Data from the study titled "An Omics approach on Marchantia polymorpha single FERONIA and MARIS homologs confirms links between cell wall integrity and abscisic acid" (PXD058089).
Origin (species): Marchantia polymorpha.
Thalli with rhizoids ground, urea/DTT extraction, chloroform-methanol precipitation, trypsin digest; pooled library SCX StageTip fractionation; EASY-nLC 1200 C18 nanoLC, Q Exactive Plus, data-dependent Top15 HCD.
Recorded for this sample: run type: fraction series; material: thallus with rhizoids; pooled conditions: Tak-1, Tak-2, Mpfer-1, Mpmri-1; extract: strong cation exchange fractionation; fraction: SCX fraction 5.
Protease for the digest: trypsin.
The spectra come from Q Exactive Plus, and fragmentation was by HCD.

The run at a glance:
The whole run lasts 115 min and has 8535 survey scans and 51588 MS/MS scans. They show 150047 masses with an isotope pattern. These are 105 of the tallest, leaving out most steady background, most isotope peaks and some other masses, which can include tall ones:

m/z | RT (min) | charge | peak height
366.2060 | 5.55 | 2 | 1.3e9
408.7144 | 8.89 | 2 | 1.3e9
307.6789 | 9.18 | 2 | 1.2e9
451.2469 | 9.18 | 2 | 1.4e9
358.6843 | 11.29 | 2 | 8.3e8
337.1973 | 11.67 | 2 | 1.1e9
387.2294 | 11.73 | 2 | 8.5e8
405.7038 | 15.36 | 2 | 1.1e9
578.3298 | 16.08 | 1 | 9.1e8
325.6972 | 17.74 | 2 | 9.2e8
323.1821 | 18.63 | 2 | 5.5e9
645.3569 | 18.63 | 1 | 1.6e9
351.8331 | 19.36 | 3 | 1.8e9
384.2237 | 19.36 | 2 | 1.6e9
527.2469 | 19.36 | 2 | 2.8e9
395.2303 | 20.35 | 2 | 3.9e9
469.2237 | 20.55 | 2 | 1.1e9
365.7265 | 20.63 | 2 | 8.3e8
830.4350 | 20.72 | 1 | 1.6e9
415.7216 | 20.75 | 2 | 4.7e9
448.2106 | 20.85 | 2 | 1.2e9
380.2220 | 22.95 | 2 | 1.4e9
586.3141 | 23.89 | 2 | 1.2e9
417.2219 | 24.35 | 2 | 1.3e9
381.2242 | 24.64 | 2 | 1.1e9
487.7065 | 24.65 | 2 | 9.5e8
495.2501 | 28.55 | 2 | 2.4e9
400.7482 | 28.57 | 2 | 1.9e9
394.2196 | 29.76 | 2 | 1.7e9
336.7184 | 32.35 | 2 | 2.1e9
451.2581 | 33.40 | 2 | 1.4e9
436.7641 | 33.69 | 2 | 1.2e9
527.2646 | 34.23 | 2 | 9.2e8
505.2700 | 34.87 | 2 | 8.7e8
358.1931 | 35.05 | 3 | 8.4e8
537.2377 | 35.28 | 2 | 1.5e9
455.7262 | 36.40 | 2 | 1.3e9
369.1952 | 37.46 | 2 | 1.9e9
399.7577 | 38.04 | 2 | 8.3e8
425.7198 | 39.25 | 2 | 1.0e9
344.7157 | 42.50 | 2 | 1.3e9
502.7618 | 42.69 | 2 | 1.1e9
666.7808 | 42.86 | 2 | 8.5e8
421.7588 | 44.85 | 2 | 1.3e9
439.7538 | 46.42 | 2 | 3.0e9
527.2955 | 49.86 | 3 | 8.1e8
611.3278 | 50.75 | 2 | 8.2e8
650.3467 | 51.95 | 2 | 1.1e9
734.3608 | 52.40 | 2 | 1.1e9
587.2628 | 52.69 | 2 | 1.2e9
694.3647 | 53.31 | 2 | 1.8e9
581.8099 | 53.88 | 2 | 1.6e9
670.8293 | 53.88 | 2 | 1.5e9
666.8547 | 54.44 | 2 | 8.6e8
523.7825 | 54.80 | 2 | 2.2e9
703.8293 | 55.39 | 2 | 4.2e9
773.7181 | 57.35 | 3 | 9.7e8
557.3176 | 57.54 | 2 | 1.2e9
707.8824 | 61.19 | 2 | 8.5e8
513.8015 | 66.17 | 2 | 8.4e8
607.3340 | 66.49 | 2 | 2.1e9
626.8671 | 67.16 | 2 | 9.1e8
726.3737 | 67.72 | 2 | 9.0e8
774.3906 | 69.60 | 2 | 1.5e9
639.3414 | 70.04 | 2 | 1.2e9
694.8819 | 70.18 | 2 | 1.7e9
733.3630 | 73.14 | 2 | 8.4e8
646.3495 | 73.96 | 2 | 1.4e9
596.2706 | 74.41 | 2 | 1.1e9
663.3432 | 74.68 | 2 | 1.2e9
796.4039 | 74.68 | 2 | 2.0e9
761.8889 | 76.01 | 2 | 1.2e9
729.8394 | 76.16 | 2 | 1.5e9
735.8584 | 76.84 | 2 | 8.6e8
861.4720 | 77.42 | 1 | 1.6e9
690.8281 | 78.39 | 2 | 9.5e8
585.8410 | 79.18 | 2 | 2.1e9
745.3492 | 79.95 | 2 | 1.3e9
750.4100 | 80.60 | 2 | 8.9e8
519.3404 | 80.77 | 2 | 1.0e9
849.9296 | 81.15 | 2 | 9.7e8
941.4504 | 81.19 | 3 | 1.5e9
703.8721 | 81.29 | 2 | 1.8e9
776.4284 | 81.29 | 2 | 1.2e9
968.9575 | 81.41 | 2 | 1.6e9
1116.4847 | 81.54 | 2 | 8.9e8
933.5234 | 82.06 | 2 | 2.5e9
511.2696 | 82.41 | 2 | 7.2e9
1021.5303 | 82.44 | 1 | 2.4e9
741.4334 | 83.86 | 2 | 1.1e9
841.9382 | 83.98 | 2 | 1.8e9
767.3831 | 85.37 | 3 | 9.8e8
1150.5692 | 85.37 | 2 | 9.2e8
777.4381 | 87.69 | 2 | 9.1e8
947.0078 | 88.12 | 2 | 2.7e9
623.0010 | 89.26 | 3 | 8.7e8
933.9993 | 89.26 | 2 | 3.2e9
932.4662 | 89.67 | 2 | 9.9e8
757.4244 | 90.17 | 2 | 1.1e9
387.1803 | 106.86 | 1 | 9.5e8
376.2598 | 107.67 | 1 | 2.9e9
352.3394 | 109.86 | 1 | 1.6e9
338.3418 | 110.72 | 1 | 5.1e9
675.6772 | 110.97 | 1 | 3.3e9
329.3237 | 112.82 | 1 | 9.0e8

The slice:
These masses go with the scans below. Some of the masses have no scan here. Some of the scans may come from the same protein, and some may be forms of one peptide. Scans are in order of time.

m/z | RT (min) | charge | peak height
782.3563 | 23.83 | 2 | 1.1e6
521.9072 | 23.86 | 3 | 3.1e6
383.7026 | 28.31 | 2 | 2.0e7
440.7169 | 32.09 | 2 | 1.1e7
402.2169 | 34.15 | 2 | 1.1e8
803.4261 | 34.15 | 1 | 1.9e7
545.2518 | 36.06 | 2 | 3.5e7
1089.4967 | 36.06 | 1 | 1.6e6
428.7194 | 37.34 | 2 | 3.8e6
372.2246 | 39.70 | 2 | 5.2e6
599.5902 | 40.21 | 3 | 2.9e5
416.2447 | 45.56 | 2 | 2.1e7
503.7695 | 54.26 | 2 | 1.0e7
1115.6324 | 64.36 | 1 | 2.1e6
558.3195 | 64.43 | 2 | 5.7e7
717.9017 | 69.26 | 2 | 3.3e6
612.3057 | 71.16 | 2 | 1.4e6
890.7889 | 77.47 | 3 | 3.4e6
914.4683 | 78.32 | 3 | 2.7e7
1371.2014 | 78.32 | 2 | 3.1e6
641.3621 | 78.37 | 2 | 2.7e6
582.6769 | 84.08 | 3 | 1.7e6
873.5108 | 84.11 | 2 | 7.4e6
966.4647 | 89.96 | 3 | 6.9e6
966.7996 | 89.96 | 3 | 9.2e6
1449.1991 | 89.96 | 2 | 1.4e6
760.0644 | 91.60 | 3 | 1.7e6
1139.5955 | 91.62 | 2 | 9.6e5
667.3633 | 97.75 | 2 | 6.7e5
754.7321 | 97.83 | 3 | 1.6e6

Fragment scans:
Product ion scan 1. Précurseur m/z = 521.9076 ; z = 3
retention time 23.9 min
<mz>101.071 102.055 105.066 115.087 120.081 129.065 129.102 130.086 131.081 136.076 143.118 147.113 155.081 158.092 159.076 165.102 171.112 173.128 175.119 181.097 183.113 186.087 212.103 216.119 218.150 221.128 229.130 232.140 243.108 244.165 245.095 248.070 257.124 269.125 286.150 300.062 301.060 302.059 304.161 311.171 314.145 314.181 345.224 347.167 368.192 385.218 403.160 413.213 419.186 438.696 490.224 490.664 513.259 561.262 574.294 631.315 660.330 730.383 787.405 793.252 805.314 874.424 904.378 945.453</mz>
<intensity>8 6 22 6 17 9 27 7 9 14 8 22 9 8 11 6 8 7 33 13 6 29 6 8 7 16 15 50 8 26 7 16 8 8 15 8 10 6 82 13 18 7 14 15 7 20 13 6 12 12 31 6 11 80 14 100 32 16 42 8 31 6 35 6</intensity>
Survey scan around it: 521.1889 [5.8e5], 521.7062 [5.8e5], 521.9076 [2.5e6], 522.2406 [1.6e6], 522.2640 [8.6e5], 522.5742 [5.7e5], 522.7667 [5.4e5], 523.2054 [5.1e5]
Best candidate: SC[+57.0215]ENKADVVAADER
Assignment confidence: secure
Also possible: none close
Peak labels:
102.06: immonium E
158.09: y1-NH3
175.12: y1
248.07: b2
286.15: y2-H2O
304.16: y2
314.18: int NKA
403.16: b7++
419.19: y3
490.22: y4
561.26: y5
660.33: y6
805.31: b7
874.42: y8
904.38: b8
945.45: y9
Looks chimeric with: AGGAGVGGGDGLR [z=2] - b2 129.07, b3 186.09, b4 257.12, b5 314.15, y3 345.22, b6 413.21, y6 574.29, y7 631.32, y8 730.38, y9 787.41

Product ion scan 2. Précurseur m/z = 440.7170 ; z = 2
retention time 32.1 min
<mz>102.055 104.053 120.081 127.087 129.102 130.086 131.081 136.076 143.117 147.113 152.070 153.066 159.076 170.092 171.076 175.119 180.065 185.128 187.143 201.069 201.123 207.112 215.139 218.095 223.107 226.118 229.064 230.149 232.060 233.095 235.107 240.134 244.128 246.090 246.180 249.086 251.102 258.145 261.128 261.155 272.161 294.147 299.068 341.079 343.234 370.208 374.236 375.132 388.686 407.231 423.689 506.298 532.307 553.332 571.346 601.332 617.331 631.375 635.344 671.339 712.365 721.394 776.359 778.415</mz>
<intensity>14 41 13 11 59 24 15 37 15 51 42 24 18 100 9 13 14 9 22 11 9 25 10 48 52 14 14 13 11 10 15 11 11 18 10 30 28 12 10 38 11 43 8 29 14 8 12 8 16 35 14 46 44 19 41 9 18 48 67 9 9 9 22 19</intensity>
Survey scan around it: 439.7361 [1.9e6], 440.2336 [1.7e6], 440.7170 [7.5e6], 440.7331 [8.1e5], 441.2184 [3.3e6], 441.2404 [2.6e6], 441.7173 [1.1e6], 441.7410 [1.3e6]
Best candidate: NMEVLM[+15.9949]K
Assignment confidence: secure
Also possible: none close
Peak labels:
102.06: immonium E
104.05: immonium M
129.10: y1-H2O
130.09: y1-NH3
147.11: y1
218.10: a2
229.06: b2-NH3
230.15: y2-CH4SO
246.09: b2
294.15: y2
343.23: y3-CH4SO
375.13: b3
407.23: y3
506.30: y4
571.35: y5-CH4SO
617.33: y5-H2O
635.34: y5

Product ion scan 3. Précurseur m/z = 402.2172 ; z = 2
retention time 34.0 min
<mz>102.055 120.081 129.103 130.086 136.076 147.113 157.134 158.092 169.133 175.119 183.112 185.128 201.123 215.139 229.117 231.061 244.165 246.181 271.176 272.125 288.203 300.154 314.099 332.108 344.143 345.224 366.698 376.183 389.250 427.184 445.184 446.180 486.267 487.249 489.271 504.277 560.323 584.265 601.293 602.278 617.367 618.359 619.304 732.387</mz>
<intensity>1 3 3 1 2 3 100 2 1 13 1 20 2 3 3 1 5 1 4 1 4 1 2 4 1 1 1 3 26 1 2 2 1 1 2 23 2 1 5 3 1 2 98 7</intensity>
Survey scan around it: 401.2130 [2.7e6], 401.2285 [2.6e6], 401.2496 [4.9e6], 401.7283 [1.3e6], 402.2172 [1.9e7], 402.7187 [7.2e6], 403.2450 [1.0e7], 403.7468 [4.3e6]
Best candidate: ALDDTLR
Assignment confidence: secure
Also possible: none close
Peak labels:
157.13: a2
158.09: y1-NH3
175.12: y1
185.13: b2
201.12: int LD-CO
215.14: int TL
229.12: int LD
231.06: int DD
271.18: y2-NH3
288.20: y2
300.15: b3
314.10: int DDT-H2O
332.11: int DDT
344.14: int LDD
366.70: y6++
389.25: y3
486.27: y4-H2O
487.25: y4-NH3
504.28: y4
601.29: y5-H2O
602.28: y5-NH3
619.30: y5
732.39: y6

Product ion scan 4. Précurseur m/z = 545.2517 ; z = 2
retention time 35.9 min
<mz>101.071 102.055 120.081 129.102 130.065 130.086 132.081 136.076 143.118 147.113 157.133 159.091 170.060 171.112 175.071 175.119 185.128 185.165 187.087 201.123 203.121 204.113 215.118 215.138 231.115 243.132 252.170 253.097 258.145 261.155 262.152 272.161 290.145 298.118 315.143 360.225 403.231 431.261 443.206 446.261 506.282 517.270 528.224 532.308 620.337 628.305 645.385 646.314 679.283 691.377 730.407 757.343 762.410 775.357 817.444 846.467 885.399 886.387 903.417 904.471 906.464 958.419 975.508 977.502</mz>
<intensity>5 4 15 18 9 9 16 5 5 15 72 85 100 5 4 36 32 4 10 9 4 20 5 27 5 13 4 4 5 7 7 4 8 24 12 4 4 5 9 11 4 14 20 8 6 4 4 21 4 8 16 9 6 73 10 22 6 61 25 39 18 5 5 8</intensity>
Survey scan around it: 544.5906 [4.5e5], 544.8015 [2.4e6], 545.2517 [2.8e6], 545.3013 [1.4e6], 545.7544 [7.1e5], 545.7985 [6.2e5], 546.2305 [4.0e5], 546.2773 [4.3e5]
Best candidate: WQEENIDR
Assignment confidence: secure
Also possible: none close
Peak labels:
101.07: immonium Q
102.06: immonium E
159.09: immonium W
175.12: y1
290.15: y2
298.12: b2-NH3
315.14: b2
403.23: y3
443.21: y7-H2O++
517.27: y4
628.31: y5-H2O
646.31: y5
757.34: y6-H2O
775.36: y6
885.40: y7-H2O
886.39: y7-NH3
903.42: y7
Looks chimeric with: ALSSGQVGIEK [z=2] - y1 147.11, b2 185.13, b3 272.16, y4 446.26, y7 730.41, y8 817.44, y9 904.47

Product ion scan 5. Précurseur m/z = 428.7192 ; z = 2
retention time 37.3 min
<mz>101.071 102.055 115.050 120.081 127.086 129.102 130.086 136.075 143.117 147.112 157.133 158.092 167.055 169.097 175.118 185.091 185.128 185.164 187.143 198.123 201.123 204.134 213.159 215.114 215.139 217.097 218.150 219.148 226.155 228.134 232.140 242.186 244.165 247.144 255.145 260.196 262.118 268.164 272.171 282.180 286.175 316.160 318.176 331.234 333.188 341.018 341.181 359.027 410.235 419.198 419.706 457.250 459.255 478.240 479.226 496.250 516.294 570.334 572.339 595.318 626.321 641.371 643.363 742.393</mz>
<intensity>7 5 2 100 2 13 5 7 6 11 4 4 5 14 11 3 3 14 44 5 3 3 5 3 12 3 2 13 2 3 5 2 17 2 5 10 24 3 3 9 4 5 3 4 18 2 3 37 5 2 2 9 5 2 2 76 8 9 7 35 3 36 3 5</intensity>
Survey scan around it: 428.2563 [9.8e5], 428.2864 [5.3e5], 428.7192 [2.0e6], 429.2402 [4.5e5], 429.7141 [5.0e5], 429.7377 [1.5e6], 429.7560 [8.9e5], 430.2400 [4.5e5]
Best candidate: GGFVYTGR
Assignment confidence: secure
Also possible: none close
Peak labels:
115.05: b2
120.08: immonium F
136.08: immonium Y
158.09: y1-NH3
175.12: y1
215.11: y2-NH3
219.15: int FV-CO
232.14: y2
247.14: int FV
262.12: b3
316.16: y3-NH3
333.19: y3
478.24: y4-H2O
479.23: y4-NH3
496.25: y4
595.32: y5
742.39: y6

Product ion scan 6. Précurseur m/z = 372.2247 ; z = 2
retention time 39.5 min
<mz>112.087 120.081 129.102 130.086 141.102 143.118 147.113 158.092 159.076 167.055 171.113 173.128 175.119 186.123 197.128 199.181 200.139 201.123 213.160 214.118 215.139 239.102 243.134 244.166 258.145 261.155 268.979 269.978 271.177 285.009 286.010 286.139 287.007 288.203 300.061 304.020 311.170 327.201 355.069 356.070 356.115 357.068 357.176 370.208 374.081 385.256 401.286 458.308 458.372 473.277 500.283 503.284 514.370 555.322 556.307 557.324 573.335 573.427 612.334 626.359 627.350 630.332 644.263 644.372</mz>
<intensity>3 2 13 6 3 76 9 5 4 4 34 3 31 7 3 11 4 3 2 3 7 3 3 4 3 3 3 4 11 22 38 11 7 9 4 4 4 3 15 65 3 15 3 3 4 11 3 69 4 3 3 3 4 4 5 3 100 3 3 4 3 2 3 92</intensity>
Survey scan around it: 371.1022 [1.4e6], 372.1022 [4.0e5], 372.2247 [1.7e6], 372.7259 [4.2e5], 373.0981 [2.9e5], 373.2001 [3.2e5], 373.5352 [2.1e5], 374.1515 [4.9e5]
Best candidate: VADGLLR
Assignment confidence: secure
Also possible: none close
Peak labels:
112.09: immonium R-NH3
143.12: a2
158.09: y1-NH3
171.11: b2
175.12: y1
258.15: a3
271.18: y2-NH3
286.14: b3
288.20: y2
357.18: int ADGL
401.29: y3
458.31: y4
555.32: y5-H2O
556.31: y5-NH3
573.34: y5
626.36: y6-H2O
627.35: y6-NH3
644.37: y6

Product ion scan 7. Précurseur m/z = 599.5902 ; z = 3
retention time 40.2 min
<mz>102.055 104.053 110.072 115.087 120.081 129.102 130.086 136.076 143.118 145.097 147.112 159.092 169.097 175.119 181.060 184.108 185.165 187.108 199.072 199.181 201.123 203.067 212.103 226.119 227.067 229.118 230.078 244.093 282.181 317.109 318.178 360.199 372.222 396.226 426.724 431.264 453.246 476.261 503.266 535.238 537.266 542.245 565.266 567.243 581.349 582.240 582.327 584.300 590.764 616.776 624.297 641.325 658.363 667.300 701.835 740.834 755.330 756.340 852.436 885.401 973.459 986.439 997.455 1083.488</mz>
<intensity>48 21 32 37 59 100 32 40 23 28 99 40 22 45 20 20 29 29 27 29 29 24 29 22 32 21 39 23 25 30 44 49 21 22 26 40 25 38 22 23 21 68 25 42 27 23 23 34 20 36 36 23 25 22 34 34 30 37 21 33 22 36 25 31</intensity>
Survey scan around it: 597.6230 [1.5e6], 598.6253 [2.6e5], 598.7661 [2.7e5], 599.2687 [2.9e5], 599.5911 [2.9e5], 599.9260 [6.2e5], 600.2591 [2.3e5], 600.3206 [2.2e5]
Best candidate: no confident match

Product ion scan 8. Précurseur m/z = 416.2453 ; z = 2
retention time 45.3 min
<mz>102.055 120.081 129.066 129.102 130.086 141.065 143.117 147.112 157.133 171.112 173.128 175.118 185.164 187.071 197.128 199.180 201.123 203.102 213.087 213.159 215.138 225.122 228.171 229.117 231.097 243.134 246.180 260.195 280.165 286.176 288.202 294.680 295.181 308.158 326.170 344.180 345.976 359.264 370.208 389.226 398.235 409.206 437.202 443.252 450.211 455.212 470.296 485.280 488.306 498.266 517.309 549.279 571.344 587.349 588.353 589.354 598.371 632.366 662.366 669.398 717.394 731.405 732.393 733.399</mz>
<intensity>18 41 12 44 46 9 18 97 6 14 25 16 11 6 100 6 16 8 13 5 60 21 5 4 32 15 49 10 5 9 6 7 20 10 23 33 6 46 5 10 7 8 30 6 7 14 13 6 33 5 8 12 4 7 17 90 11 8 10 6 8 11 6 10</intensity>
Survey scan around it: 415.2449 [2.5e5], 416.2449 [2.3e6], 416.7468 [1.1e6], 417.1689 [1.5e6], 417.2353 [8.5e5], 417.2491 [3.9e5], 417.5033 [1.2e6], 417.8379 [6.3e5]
Best candidate: ELTELVK
Assignment confidence: secure
Also possible: none close
Peak labels:
102.06: a1
129.10: y1-H2O
130.09: y1-NH3
147.11: y1
185.16: int LV-CO
203.10: int TE-CO
213.09: int TE-H2O
213.16: int LV
215.14: a2
225.12: b2-H2O
228.17: y2-H2O
231.10: int TE
243.13: b2
246.18: y2
286.18: y5-H2O++
295.18: y5++
326.17: b3-H2O
344.18: b3
359.26: y3
443.25: int TELV
455.21: b4-H2O
470.30: y4-H2O
488.31: y4
571.34: y5-H2O
589.35: y5

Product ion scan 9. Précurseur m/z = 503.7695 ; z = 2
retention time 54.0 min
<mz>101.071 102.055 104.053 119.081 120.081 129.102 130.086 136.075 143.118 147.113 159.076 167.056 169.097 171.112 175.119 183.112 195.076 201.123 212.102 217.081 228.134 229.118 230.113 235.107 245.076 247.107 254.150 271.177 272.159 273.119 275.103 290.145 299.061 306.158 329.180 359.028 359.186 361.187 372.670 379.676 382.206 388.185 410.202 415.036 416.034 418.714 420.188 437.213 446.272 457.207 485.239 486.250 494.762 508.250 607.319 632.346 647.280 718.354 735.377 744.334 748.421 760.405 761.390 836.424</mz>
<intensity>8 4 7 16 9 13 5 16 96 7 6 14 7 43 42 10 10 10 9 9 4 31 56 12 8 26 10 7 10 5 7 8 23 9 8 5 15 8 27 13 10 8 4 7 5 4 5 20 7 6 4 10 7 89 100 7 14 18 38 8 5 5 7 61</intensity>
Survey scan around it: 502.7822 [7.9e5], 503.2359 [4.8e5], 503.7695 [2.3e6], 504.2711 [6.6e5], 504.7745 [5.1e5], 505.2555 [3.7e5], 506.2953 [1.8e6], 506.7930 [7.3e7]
Best candidate: GITQVAFDR
Assignment confidence: secure
Also possible: none close
Peak labels:
101.07: immonium Q
120.08: immonium F
143.12: a2
171.11: b2
175.12: y1
212.10: int TQ-H2O
228.13: int QV
230.11: int TQ
254.15: b3-H2O
272.16: b3
273.12: y2-NH3
290.15: y2
329.18: int TQV
359.19: y6-H2O++
382.21: b4-H2O
410.20: y7-NH3++
418.71: y7++
420.19: y3-NH3
437.21: y3
494.76: prec-H2O++
508.25: y4
607.32: y5
718.35: y6-NH3
735.38: y6
836.42: y7

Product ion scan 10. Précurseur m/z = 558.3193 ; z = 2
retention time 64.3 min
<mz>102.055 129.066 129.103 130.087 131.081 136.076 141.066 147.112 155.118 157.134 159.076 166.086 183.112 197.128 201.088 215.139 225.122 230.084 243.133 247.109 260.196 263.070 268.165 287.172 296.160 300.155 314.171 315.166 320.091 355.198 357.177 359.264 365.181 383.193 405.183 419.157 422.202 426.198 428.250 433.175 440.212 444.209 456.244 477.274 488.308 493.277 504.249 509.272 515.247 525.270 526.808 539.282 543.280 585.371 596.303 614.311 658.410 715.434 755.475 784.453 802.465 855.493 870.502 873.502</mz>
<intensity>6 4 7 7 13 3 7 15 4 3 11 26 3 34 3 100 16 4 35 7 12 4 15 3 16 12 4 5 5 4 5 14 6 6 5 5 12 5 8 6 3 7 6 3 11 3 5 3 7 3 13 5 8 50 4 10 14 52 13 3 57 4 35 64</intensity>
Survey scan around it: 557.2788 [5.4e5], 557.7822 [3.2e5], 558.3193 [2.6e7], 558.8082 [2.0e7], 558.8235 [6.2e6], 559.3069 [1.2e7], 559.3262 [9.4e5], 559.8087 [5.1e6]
Best candidate: ELASGVAEVIK
Assignment confidence: secure
Also possible: none close
Peak labels:
102.06: a1
129.10: y1-H2O
130.09: y1-NH3
131.08: int AS-CO
141.07: int AS-H2O
147.11: y1
159.08: int AS
201.09: int AE
215.14: a2
225.12: b2-H2O
243.13: b2
260.20: y2
296.16: b3-H2O
300.16: int VAE
314.17: b3
315.17: int ASGV
357.18: int GVAE
359.26: y3
383.19: b4-H2O
428.25: y9-H2O++
440.21: b5-H2O
488.31: y4
539.28: b6-H2O
658.41: y6
715.43: y7
784.45: y8-H2O
802.47: y8
855.49: y9-H2O
873.50: y9
Looks chimeric with: VM[+15.9949]DGLPVTIR [z=2] - b2 247.11, b4 419.16, y5 585.37, y7 755.48, y8 870.50

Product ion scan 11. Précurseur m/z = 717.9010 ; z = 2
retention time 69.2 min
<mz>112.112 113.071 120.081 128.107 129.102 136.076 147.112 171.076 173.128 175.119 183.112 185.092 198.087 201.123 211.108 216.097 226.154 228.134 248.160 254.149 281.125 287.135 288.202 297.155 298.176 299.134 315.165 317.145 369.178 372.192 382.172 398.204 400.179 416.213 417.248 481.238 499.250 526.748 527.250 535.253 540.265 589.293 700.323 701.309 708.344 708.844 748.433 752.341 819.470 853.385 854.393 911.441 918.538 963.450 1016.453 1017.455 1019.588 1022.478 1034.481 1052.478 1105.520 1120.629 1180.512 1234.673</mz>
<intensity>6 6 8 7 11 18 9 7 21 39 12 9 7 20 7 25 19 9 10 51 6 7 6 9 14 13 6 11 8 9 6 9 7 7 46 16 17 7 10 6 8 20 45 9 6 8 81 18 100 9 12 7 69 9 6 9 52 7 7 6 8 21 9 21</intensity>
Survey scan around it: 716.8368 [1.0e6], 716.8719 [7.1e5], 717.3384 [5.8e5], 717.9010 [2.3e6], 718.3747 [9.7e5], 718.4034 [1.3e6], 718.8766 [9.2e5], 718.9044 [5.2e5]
Best candidate: VTNTTVAPLYLSR
Assignment confidence: secure
Also possible: none close
Peak labels:
136.08: immonium Y
173.13: a2
175.12: y1
183.11: b2-H2O
198.09: int TN-H2O
201.12: b2
216.10: int TN
297.16: b3-H2O
299.13: int TNT-H2O
315.17: b3
317.15: int TNT
398.20: b4-H2O
416.21: b4
499.25: b5-H2O
748.43: y6
819.47: y7
918.54: y8
1019.59: y9
1120.63: y10
1234.67: y11

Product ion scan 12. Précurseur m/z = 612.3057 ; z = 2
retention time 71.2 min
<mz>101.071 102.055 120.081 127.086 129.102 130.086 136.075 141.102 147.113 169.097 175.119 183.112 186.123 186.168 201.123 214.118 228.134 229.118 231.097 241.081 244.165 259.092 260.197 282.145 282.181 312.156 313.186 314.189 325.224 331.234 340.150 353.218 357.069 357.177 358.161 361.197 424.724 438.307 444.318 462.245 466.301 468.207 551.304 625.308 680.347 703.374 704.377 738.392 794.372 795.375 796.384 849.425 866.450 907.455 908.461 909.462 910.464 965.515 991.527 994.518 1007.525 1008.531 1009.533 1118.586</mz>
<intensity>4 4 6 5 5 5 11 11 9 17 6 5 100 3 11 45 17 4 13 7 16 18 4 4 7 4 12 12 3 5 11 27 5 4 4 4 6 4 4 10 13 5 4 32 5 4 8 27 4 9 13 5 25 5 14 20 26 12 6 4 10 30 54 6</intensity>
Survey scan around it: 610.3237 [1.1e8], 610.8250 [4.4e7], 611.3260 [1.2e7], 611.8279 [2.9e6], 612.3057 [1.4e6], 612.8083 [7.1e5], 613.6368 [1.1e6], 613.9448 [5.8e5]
Best candidate: EEVQIYTWR
Assignment confidence: secure
Also possible: none close
Peak labels:
101.07: immonium Q
102.06: a1
136.08: immonium Y
175.12: y1
231.10: a2
241.08: b2-H2O
259.09: b2
340.15: b3-H2O
357.18: int EVQ
358.16: b3
361.20: y2
424.72: y6-H2O++
462.25: y3
468.21: b4-H2O
625.31: y4
738.39: y5
849.43: y6-NH3
866.45: y6
965.52: y7

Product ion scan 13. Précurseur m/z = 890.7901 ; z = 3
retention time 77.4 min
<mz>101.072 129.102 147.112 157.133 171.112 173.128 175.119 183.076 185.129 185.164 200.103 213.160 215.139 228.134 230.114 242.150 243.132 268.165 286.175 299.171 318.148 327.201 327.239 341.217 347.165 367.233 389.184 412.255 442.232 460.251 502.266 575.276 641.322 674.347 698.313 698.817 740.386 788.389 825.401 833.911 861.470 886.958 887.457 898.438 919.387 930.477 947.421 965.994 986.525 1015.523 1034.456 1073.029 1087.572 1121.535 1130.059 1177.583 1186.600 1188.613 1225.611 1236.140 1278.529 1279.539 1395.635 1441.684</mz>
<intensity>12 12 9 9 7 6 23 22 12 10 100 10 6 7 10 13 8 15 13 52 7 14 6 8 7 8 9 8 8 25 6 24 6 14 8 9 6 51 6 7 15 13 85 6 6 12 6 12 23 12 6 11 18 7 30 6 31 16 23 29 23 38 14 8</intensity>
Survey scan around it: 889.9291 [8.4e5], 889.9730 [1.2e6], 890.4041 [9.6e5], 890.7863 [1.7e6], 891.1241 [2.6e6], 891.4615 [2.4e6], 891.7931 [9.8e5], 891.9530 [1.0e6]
Best candidate: AQVLNDVASPTKEETTVVNVDLGDR
Assignment confidence: secure
Also possible: none close
Peak labels:
101.07: immonium Q
171.11: int VA
175.12: y1
183.08: b2-NH3
185.16: int VL-CO
200.10: b2
213.16: int VL
228.13: int QV
299.17: b3
327.20: int VLN
341.22: int QVL
347.17: y3
412.26: b4
442.23: int VLND
460.25: y4
575.28: y5
641.32: b6
674.35: y6
740.39: b7
788.39: y7
833.91: b16-H2O++
886.96: y16++
887.46: y8
930.48: y17++
965.99: y18++
986.53: y9
1015.52: y19++
1073.03: y20++
1087.57: y10
1121.54: y21-NH3++
1130.06: y21++
1186.60: y22++
1188.61: y11
1236.14: y23++

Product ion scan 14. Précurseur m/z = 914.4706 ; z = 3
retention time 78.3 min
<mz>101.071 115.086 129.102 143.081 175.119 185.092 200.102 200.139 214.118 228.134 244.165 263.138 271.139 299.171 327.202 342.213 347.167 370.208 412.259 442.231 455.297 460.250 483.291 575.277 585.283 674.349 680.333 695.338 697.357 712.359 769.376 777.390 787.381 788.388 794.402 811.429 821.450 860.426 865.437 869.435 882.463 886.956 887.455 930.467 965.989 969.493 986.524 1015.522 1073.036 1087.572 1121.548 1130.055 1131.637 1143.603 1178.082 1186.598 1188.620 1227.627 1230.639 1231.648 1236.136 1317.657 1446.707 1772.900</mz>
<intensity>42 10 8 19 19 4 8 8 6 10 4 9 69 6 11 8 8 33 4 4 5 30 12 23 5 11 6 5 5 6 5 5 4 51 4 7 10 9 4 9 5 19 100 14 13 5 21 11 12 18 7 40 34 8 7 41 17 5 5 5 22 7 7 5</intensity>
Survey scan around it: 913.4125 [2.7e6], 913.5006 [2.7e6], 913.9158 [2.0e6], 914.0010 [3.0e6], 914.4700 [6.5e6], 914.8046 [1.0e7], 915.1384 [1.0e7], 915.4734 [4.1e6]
Against scan 13, this peptide measures about 71.04 Da heavier. Recurring here: that scan's y16++, y17++, y18++, y19++, y20++, y21++, y22++ and y23++. Shifted by that mass: scan 13's b2 to 271.14 (b3 here), b3 to 370.21 (b4 here), b4 to 483.29 (b5 here), b6 to 712.36 (b7 here), b7 to 811.43 (b8 here).
Best candidate: AAQVLNDVASPTKEETTVVNVDLGDR
Assignment confidence: secure
Also possible: none close
Peak labels:
101.07: immonium Q
115.09: a2
143.08: b2
175.12: y1
185.09: int SP
200.10: int AQ
200.14: int QV-CO
214.12: int VN
228.13: int QV
271.14: b3
299.17: int AQV
327.20: int VLN
342.21: a4
347.17: y3
370.21: b4
442.23: int VLND
455.30: a5
460.25: y4
483.29: b5
575.28: y5
585.28: int PTKEE
674.35: y6
695.34: b7-NH3
712.36: b7
777.39: b15++
788.39: y7
794.40: b8-NH3
811.43: b8
865.44: b9-NH3
882.46: b9
886.96: y16++
887.46: y8
930.47: y17++
965.99: y18++
969.49: b10
986.52: y9
1015.52: y19++
1073.04: y20++
1087.57: y10
1121.55: y21-NH3++
1130.06: y21++
1178.08: y22-NH3++
1186.60: y22++
1188.62: y11
1227.63: y23-NH3++
1236.14: y23++
1317.66: y12
1446.71: y13
1772.90: y16

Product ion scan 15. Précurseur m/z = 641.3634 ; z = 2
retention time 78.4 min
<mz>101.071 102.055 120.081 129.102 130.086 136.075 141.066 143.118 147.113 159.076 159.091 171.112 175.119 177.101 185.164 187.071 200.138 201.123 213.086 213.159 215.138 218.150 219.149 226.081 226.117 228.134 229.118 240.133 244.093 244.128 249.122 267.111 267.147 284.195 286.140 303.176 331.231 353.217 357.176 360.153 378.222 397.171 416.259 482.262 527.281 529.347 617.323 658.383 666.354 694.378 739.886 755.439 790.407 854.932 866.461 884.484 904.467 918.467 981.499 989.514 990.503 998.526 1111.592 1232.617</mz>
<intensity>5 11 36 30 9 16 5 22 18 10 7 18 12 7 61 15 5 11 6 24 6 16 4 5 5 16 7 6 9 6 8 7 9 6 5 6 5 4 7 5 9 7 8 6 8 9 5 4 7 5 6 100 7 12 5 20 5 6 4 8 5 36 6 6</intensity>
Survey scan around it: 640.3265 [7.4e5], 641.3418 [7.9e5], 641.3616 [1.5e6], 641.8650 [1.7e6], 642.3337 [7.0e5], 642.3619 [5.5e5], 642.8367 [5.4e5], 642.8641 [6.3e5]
Best candidate: GLLNEPELLQR
Assignment confidence: secure
Also possible: none close
Peak labels:
101.07: immonium Q
102.06: immonium E
143.12: a2
171.11: b2
175.12: y1
284.20: b3
303.18: y2
357.18: int LNE
378.22: y6++
416.26: y3
527.28: b5
529.35: y4
658.38: y5
755.44: y6
866.46: b8
884.48: y7
981.50: y8-NH3
998.53: y8
1111.59: y9

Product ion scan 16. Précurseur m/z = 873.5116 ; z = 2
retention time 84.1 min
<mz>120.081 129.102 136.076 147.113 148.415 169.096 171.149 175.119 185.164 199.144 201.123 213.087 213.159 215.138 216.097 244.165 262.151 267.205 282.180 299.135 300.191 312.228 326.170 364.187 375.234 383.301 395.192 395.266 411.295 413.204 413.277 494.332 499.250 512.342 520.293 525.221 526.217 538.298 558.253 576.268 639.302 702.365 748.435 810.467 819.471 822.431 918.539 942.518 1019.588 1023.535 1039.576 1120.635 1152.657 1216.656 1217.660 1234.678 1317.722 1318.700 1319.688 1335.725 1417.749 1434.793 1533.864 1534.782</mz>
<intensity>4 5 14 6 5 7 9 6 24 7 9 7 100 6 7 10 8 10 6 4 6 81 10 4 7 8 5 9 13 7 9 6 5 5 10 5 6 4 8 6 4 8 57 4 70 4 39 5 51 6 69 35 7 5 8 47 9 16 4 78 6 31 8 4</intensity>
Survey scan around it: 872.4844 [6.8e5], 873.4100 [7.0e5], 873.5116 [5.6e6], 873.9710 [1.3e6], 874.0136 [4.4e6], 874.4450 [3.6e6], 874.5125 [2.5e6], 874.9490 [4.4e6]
Against scan 11, the neutral mass is about 311.22 Da heavier. Recurring here: that scan's y1, y6, y7, y8, y9, y10 and y11. Shifted by that mass: scan 11's b2 to 512.34 (b5 here).
Best candidate: VLVVTNTTVAPLYLSR
Assignment confidence: secure
Also possible: none close
Peak labels:
136.08: immonium Y
169.10: int AP
171.15: int VV-CO
175.12: y1
185.16: a2
199.14: int VV
201.12: int VT
213.16: b2
216.10: int TN
262.15: y2
282.18: int APL
300.19: int VVT
312.23: b3
364.19: int YLS
375.23: y3
383.30: a4
411.30: b4
413.28: int LVVT
494.33: b5-H2O
512.34: b5
538.30: y4
748.44: y6
810.47: b8-H2O
819.47: y7
918.54: y8
1019.59: y9
1120.64: y10
1216.66: y11-H2O
1217.66: y11-NH3
1234.68: y11
1317.72: y12-H2O
1318.70: y12-NH3
1335.73: y12
1434.79: y13
1533.86: y14

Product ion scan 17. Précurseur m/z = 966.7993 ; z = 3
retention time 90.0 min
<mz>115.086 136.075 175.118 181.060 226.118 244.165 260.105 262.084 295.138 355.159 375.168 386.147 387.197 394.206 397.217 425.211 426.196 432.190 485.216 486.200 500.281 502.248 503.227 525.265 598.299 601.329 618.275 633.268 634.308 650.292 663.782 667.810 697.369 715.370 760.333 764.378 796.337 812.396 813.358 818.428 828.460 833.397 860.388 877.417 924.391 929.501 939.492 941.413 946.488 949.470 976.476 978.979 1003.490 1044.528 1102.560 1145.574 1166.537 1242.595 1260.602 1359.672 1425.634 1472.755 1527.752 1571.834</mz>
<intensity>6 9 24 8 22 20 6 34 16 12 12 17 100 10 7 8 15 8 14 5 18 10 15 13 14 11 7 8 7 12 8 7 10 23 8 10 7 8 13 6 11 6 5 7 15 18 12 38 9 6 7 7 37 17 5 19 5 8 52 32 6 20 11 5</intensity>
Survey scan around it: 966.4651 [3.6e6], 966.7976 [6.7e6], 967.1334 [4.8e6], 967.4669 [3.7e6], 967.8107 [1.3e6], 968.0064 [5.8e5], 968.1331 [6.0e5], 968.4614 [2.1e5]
Best candidate: NM[+15.9949]IGAFYQPQC[+57.0215]VLVDTDTLNTLPDR with an M+1 precursor
Assignment confidence: secure
Also possible: none close
Peak labels:
136.08: immonium Y
175.12: y1
226.12: int QP
260.11: int C[+57.0215]V
262.08: b2
375.17: b3
386.15: int PQC[+57.0215]
387.20: y3
432.19: b4
485.22: b5-H2O
486.20: b5-NH3
500.28: y4
503.23: b5
598.30: int PQC[+57.0215]VL
601.33: y5
633.27: b6-NH3
650.29: b6
697.37: int PQC[+57.0215]VLV
715.37: y6
796.34: b7-NH3
813.36: b7
828.46: y7
877.42: b8-CH4SO
924.39: b8-NH3
929.50: y8
941.41: b8
978.98: y17++
1044.53: y9
1145.57: y10
1242.60: y11-H2O
1260.60: y11
1359.67: y12
1425.63: b12
1472.76: y13
1571.83: y14

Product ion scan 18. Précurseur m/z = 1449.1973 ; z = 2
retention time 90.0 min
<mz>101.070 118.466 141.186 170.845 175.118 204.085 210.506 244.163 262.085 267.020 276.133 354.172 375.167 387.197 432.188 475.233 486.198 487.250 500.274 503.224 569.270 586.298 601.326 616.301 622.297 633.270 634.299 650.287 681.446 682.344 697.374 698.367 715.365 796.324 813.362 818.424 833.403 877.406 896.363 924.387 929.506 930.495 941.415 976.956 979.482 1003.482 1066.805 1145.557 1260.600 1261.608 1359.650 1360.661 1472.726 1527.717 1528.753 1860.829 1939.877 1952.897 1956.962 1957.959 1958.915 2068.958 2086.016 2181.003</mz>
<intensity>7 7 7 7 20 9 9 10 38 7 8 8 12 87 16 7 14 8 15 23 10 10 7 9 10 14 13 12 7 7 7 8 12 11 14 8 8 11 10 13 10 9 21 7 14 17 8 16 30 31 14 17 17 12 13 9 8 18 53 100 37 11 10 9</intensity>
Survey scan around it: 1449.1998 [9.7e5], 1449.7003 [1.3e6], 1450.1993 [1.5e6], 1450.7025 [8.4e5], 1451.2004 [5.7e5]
Best candidate: NM[+15.9949]IGAFYQPQC[+57.0215]VLVDTDTLNTLPDR
Assignment confidence: secure
Also possible: none close
Peak labels:
101.07: immonium Q
175.12: y1
262.09: b2
276.13: int GAF
375.17: b3
387.20: y3
432.19: b4
475.23: a5
486.20: b5-NH3
500.27: y4
503.22: b5
586.30: b6-CH4SO
601.33: y5
622.30: a6
633.27: b6-NH3
650.29: b6
715.37: y6
796.32: b7-NH3
813.36: b7
924.39: b8-NH3
929.51: y8
941.42: b8
1145.56: y10
1260.60: y11
1261.61: y11 13C
1359.65: y12
1360.66: y12 13C
1472.73: y13
1956.96: y17
1957.96: y17 13C

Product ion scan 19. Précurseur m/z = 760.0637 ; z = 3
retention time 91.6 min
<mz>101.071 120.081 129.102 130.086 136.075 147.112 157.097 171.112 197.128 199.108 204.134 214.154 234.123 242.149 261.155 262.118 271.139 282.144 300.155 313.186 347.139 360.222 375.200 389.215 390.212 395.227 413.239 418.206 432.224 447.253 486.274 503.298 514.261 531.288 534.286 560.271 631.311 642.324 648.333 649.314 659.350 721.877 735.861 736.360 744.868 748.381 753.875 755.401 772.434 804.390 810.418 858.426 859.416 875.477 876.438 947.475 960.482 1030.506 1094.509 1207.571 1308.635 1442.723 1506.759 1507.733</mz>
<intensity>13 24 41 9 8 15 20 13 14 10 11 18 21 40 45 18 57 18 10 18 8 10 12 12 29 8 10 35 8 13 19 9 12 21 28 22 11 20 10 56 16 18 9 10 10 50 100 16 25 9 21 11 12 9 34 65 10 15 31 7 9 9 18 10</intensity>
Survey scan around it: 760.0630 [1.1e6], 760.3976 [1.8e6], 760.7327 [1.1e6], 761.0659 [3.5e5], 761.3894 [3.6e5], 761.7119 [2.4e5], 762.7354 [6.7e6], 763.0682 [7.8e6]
Best candidate: GVNFIQIPTTLM[+15.9949]AQVDSSVGGK
Assignment confidence: secure
Also possible: none close
Peak labels:
101.07: immonium Q
120.08: immonium F
129.10: a2
130.09: y1-NH3
147.11: y1
157.10: b2
171.11: int PT-CO
199.11: int PT
204.13: y2
214.15: int IQ-CO
234.12: int NF-CO
242.15: int IQ
261.16: y3
262.12: int NF
271.14: b3
282.14: int PTT-H2O
300.16: int PTT
347.14: int M[+15.9949]AQ
360.22: y4
375.20: int NFI
389.22: int FIQ
390.21: a4
413.24: int IPTT
418.21: b4
447.25: y5
503.30: a5
514.26: b5-NH3
531.29: b5
534.29: y6
560.27: int PTTLM[+15.9949]
631.31: int PTTLM[+15.9949]A
642.32: b6-NH3
649.31: y7
659.35: b6
721.88: y15-CH4SO++
744.87: y15-H2O++
748.38: y8
753.88: y15++
755.40: b7-NH3
772.43: b7
810.42: y16++
858.43: y9-H2O
859.42: y9-NH3
876.44: y9
947.48: y10
1030.51: y11-CH4SO
1094.51: y11
1308.64: y13

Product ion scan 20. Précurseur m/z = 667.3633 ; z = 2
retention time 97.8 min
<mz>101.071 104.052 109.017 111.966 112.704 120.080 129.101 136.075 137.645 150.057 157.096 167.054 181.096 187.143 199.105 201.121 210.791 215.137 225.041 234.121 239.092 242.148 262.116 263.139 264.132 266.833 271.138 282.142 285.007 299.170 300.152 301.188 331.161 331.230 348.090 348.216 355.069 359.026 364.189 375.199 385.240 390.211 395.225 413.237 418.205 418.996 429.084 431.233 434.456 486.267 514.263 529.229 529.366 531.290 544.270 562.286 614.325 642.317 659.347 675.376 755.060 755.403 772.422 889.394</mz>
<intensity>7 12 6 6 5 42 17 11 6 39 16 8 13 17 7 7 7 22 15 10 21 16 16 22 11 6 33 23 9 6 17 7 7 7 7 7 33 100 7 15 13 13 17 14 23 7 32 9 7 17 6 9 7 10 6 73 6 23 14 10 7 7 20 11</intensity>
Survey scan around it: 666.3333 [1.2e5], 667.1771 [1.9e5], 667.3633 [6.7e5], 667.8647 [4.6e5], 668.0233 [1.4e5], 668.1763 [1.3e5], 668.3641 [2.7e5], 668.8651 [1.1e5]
Relative to scan 19, the neutral mass is about 944.46 Da lighter. Shared peaks include scan 19's b2, b3, b4, b5, b6 and b7. Shifted by that mass: that scan's y11 to 150.06 (y1 here).
Best candidate: GVNFIQIPTTLM
Assignment confidence: secure
Also possible: none close
Peak labels:
101.07: immonium Q
104.05: immonium M
120.08: immonium F
129.10: a2
150.06: y1
157.10: b2
263.14: y2
271.14: b3
282.14: int PTT-H2O
300.15: int PTT
364.19: y3
375.20: int NFI
390.21: a4
413.24: int IPTT
418.21: b4
514.26: b5-NH3
531.29: b5
544.27: y5-H2O
562.29: y5
642.32: b6-NH3
659.35: b6
675.38: y6
755.40: b7-NH3
772.42: b7

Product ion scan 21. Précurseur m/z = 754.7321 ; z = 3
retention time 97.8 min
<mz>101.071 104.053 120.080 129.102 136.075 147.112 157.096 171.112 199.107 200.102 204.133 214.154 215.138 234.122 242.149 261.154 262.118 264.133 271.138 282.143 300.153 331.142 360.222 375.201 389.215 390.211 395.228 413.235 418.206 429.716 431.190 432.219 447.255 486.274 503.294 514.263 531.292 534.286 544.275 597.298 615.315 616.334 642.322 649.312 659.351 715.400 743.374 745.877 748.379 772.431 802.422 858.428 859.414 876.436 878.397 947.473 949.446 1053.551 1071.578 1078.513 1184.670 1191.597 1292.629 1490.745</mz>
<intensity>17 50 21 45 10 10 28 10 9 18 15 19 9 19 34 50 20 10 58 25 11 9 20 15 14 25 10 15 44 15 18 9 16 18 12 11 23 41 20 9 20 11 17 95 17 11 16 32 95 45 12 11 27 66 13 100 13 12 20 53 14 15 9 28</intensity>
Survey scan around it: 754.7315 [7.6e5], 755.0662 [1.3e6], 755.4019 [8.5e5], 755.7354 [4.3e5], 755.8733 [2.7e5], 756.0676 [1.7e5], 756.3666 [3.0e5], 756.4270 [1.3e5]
Relative to scan 19, this peptide measures about 15.99 Da lighter. Shared peaks include that scan's y3, y4, y5, y6, y7, y8, y9 and y10. Moved by the same mass, divided by the ion's charge: scan 19's y11 to 1078.51, y15++ to 745.88, y16++ to 802.42.
Best candidate: GVNFIQIPTTLMAQVDSSVGGK
Assignment confidence: secure
Also possible: none close
Peak labels:
101.07: immonium Q
104.05: immonium M
120.08: immonium F
129.10: a2
147.11: y1
157.10: b2
171.11: int PT-CO
199.11: int PT
200.10: int AQ
204.13: y2
214.15: int IQ-CO
215.14: int TL
234.12: int NF-CO
242.15: int IQ
261.15: y3
262.12: int NF
271.14: b3
282.14: int PTT-H2O
300.15: int PTT
331.14: int MAQ
360.22: y4
375.20: int NFI
389.22: int FIQ
390.21: a4
413.24: int IPTT
418.21: b4
429.72: y9-H2O++
447.26: y5
503.29: a5
514.26: b5-NH3
531.29: b5
534.29: y6
544.28: int PTTLM
615.32: int PTTLMA
642.32: b6-NH3
649.31: y7
659.35: b6
745.88: y15++
748.38: y8
772.43: b7
802.42: y16++
858.43: y9-H2O
859.41: y9-NH3
876.44: y9
947.47: y10
1053.55: y20++
1071.58: b10
1078.51: y11
1184.67: b11
1191.60: y12
1490.75: y15

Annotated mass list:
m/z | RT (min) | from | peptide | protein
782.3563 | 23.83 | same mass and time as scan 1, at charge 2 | SC[+57.0215]ENKADVVAADER | 3-dehydroquinate synthase (A0A176W020)
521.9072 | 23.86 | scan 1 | SC[+57.0215]ENKADVVAADER | 3-dehydroquinate synthase (A0A176W020)
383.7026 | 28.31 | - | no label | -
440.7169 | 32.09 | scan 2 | NMEVLM[+15.9949]K | 3-dehydroquinate synthase (A0A176W020)
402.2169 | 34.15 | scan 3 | ALDDTLR | 3-dehydroquinate synthase (A0A176W020)
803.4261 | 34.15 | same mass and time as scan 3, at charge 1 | ALDDTLR | 3-dehydroquinate synthase (A0A176W020)
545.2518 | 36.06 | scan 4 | WQEENIDR | 3-dehydroquinate synthase (A0A176W020)
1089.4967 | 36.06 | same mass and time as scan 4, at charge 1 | WQEENIDR | 3-dehydroquinate synthase (A0A176W020)
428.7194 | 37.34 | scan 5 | GGFVYTGR | Large ribosomal subunit protein uL18c (A0AAF6BPX2)
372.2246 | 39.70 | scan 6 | VADGLLR | 3-dehydroquinate synthase (A0A176W020)
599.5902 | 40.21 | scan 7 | no label | -
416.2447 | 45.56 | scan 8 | ELTELVK | Histone deacetylase complex subunit SAP18 (A0AAF6BGE2)
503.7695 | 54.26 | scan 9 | GITQVAFDR | Large ribosomal subunit protein uL18c (A0AAF6BPX2)
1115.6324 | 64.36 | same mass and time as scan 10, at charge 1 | ELASGVAEVIK | 3-dehydroquinate synthase (A0A176W020)
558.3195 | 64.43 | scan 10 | ELASGVAEVIK | 3-dehydroquinate synthase (A0A176W020)
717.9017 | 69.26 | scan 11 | VTNTTVAPLYLSR | 3-dehydroquinate synthase (A0A176W020)
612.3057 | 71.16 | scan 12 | EEVQIYTWR | Histone deacetylase complex subunit SAP18 (A0AAF6BGE2)
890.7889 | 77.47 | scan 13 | AQVLNDVASPTKEETTVVNVDLGDR | 3-dehydroquinate synthase (A0A176W020)
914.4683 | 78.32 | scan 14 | AAQVLNDVASPTKEETTVVNVDLGDR | 3-dehydroquinate synthase (A0A176W020)
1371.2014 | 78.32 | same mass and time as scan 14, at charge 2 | AAQVLNDVASPTKEETTVVNVDLGDR | 3-dehydroquinate synthase (A0A176W020)
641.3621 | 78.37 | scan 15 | GLLNEPELLQR | 3-dehydroquinate synthase (A0A176W020)
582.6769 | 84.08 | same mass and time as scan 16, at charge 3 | VLVVTNTTVAPLYLSR | 3-dehydroquinate synthase (A0A176W020)
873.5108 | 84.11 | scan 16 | VLVVTNTTVAPLYLSR | 3-dehydroquinate synthase (A0A176W020)
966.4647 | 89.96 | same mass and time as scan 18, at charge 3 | NM[+15.9949]IGAFYQPQC[+57.0215]VLVDTDTLNTLPDR | 3-dehydroquinate synthase (A0A176W020)
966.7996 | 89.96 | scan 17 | NM[+15.9949]IGAFYQPQC[+57.0215]VLVDTDTLNTLPDR with an M+1 precursor | 3-dehydroquinate synthase (A0A176W020)
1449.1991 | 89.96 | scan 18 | NM[+15.9949]IGAFYQPQC[+57.0215]VLVDTDTLNTLPDR | 3-dehydroquinate synthase (A0A176W020)
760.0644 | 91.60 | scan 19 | GVNFIQIPTTLM[+15.9949]AQVDSSVGGK | 3-dehydroquinate synthase (A0A176W020)
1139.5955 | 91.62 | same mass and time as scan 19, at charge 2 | GVNFIQIPTTLM[+15.9949]AQVDSSVGGK | 3-dehydroquinate synthase (A0A176W020)
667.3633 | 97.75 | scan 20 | GVNFIQIPTTLM | 3-dehydroquinate synthase (A0A176W020)
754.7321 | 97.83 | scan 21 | GVNFIQIPTTLMAQVDSSVGGK | 3-dehydroquinate synthase (A0A176W020)

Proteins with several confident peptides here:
- Scans 1, 2, 3, 4, 6, 10, 11, 13, 14, 15, 16, 17, 18, 19, 20 and 21: 14 peptides of 3-dehydroquinate synthase (AXG93_4324s1570, A0A176W020). These scans cover residues 89-114, 123-133, 140-155, 182-188, 226-247, 257-292, 304-311, 327-340, 453-459 and 480-486 of its 491 residues.
- Scans 5 and 9: 2 peptides of Large ribosomal subunit protein uL18c (Mp_6g08500, A0AAF6BPX2). These scans cover residues 155-171 of its 186 residues.
- Scans 8 and 12: 2 peptides of Histone deacetylase complex subunit SAP18 (Mp_5g08820, A0AAF6BGE2). These scans cover residues 72-80 and 86-92 of its 159 residues.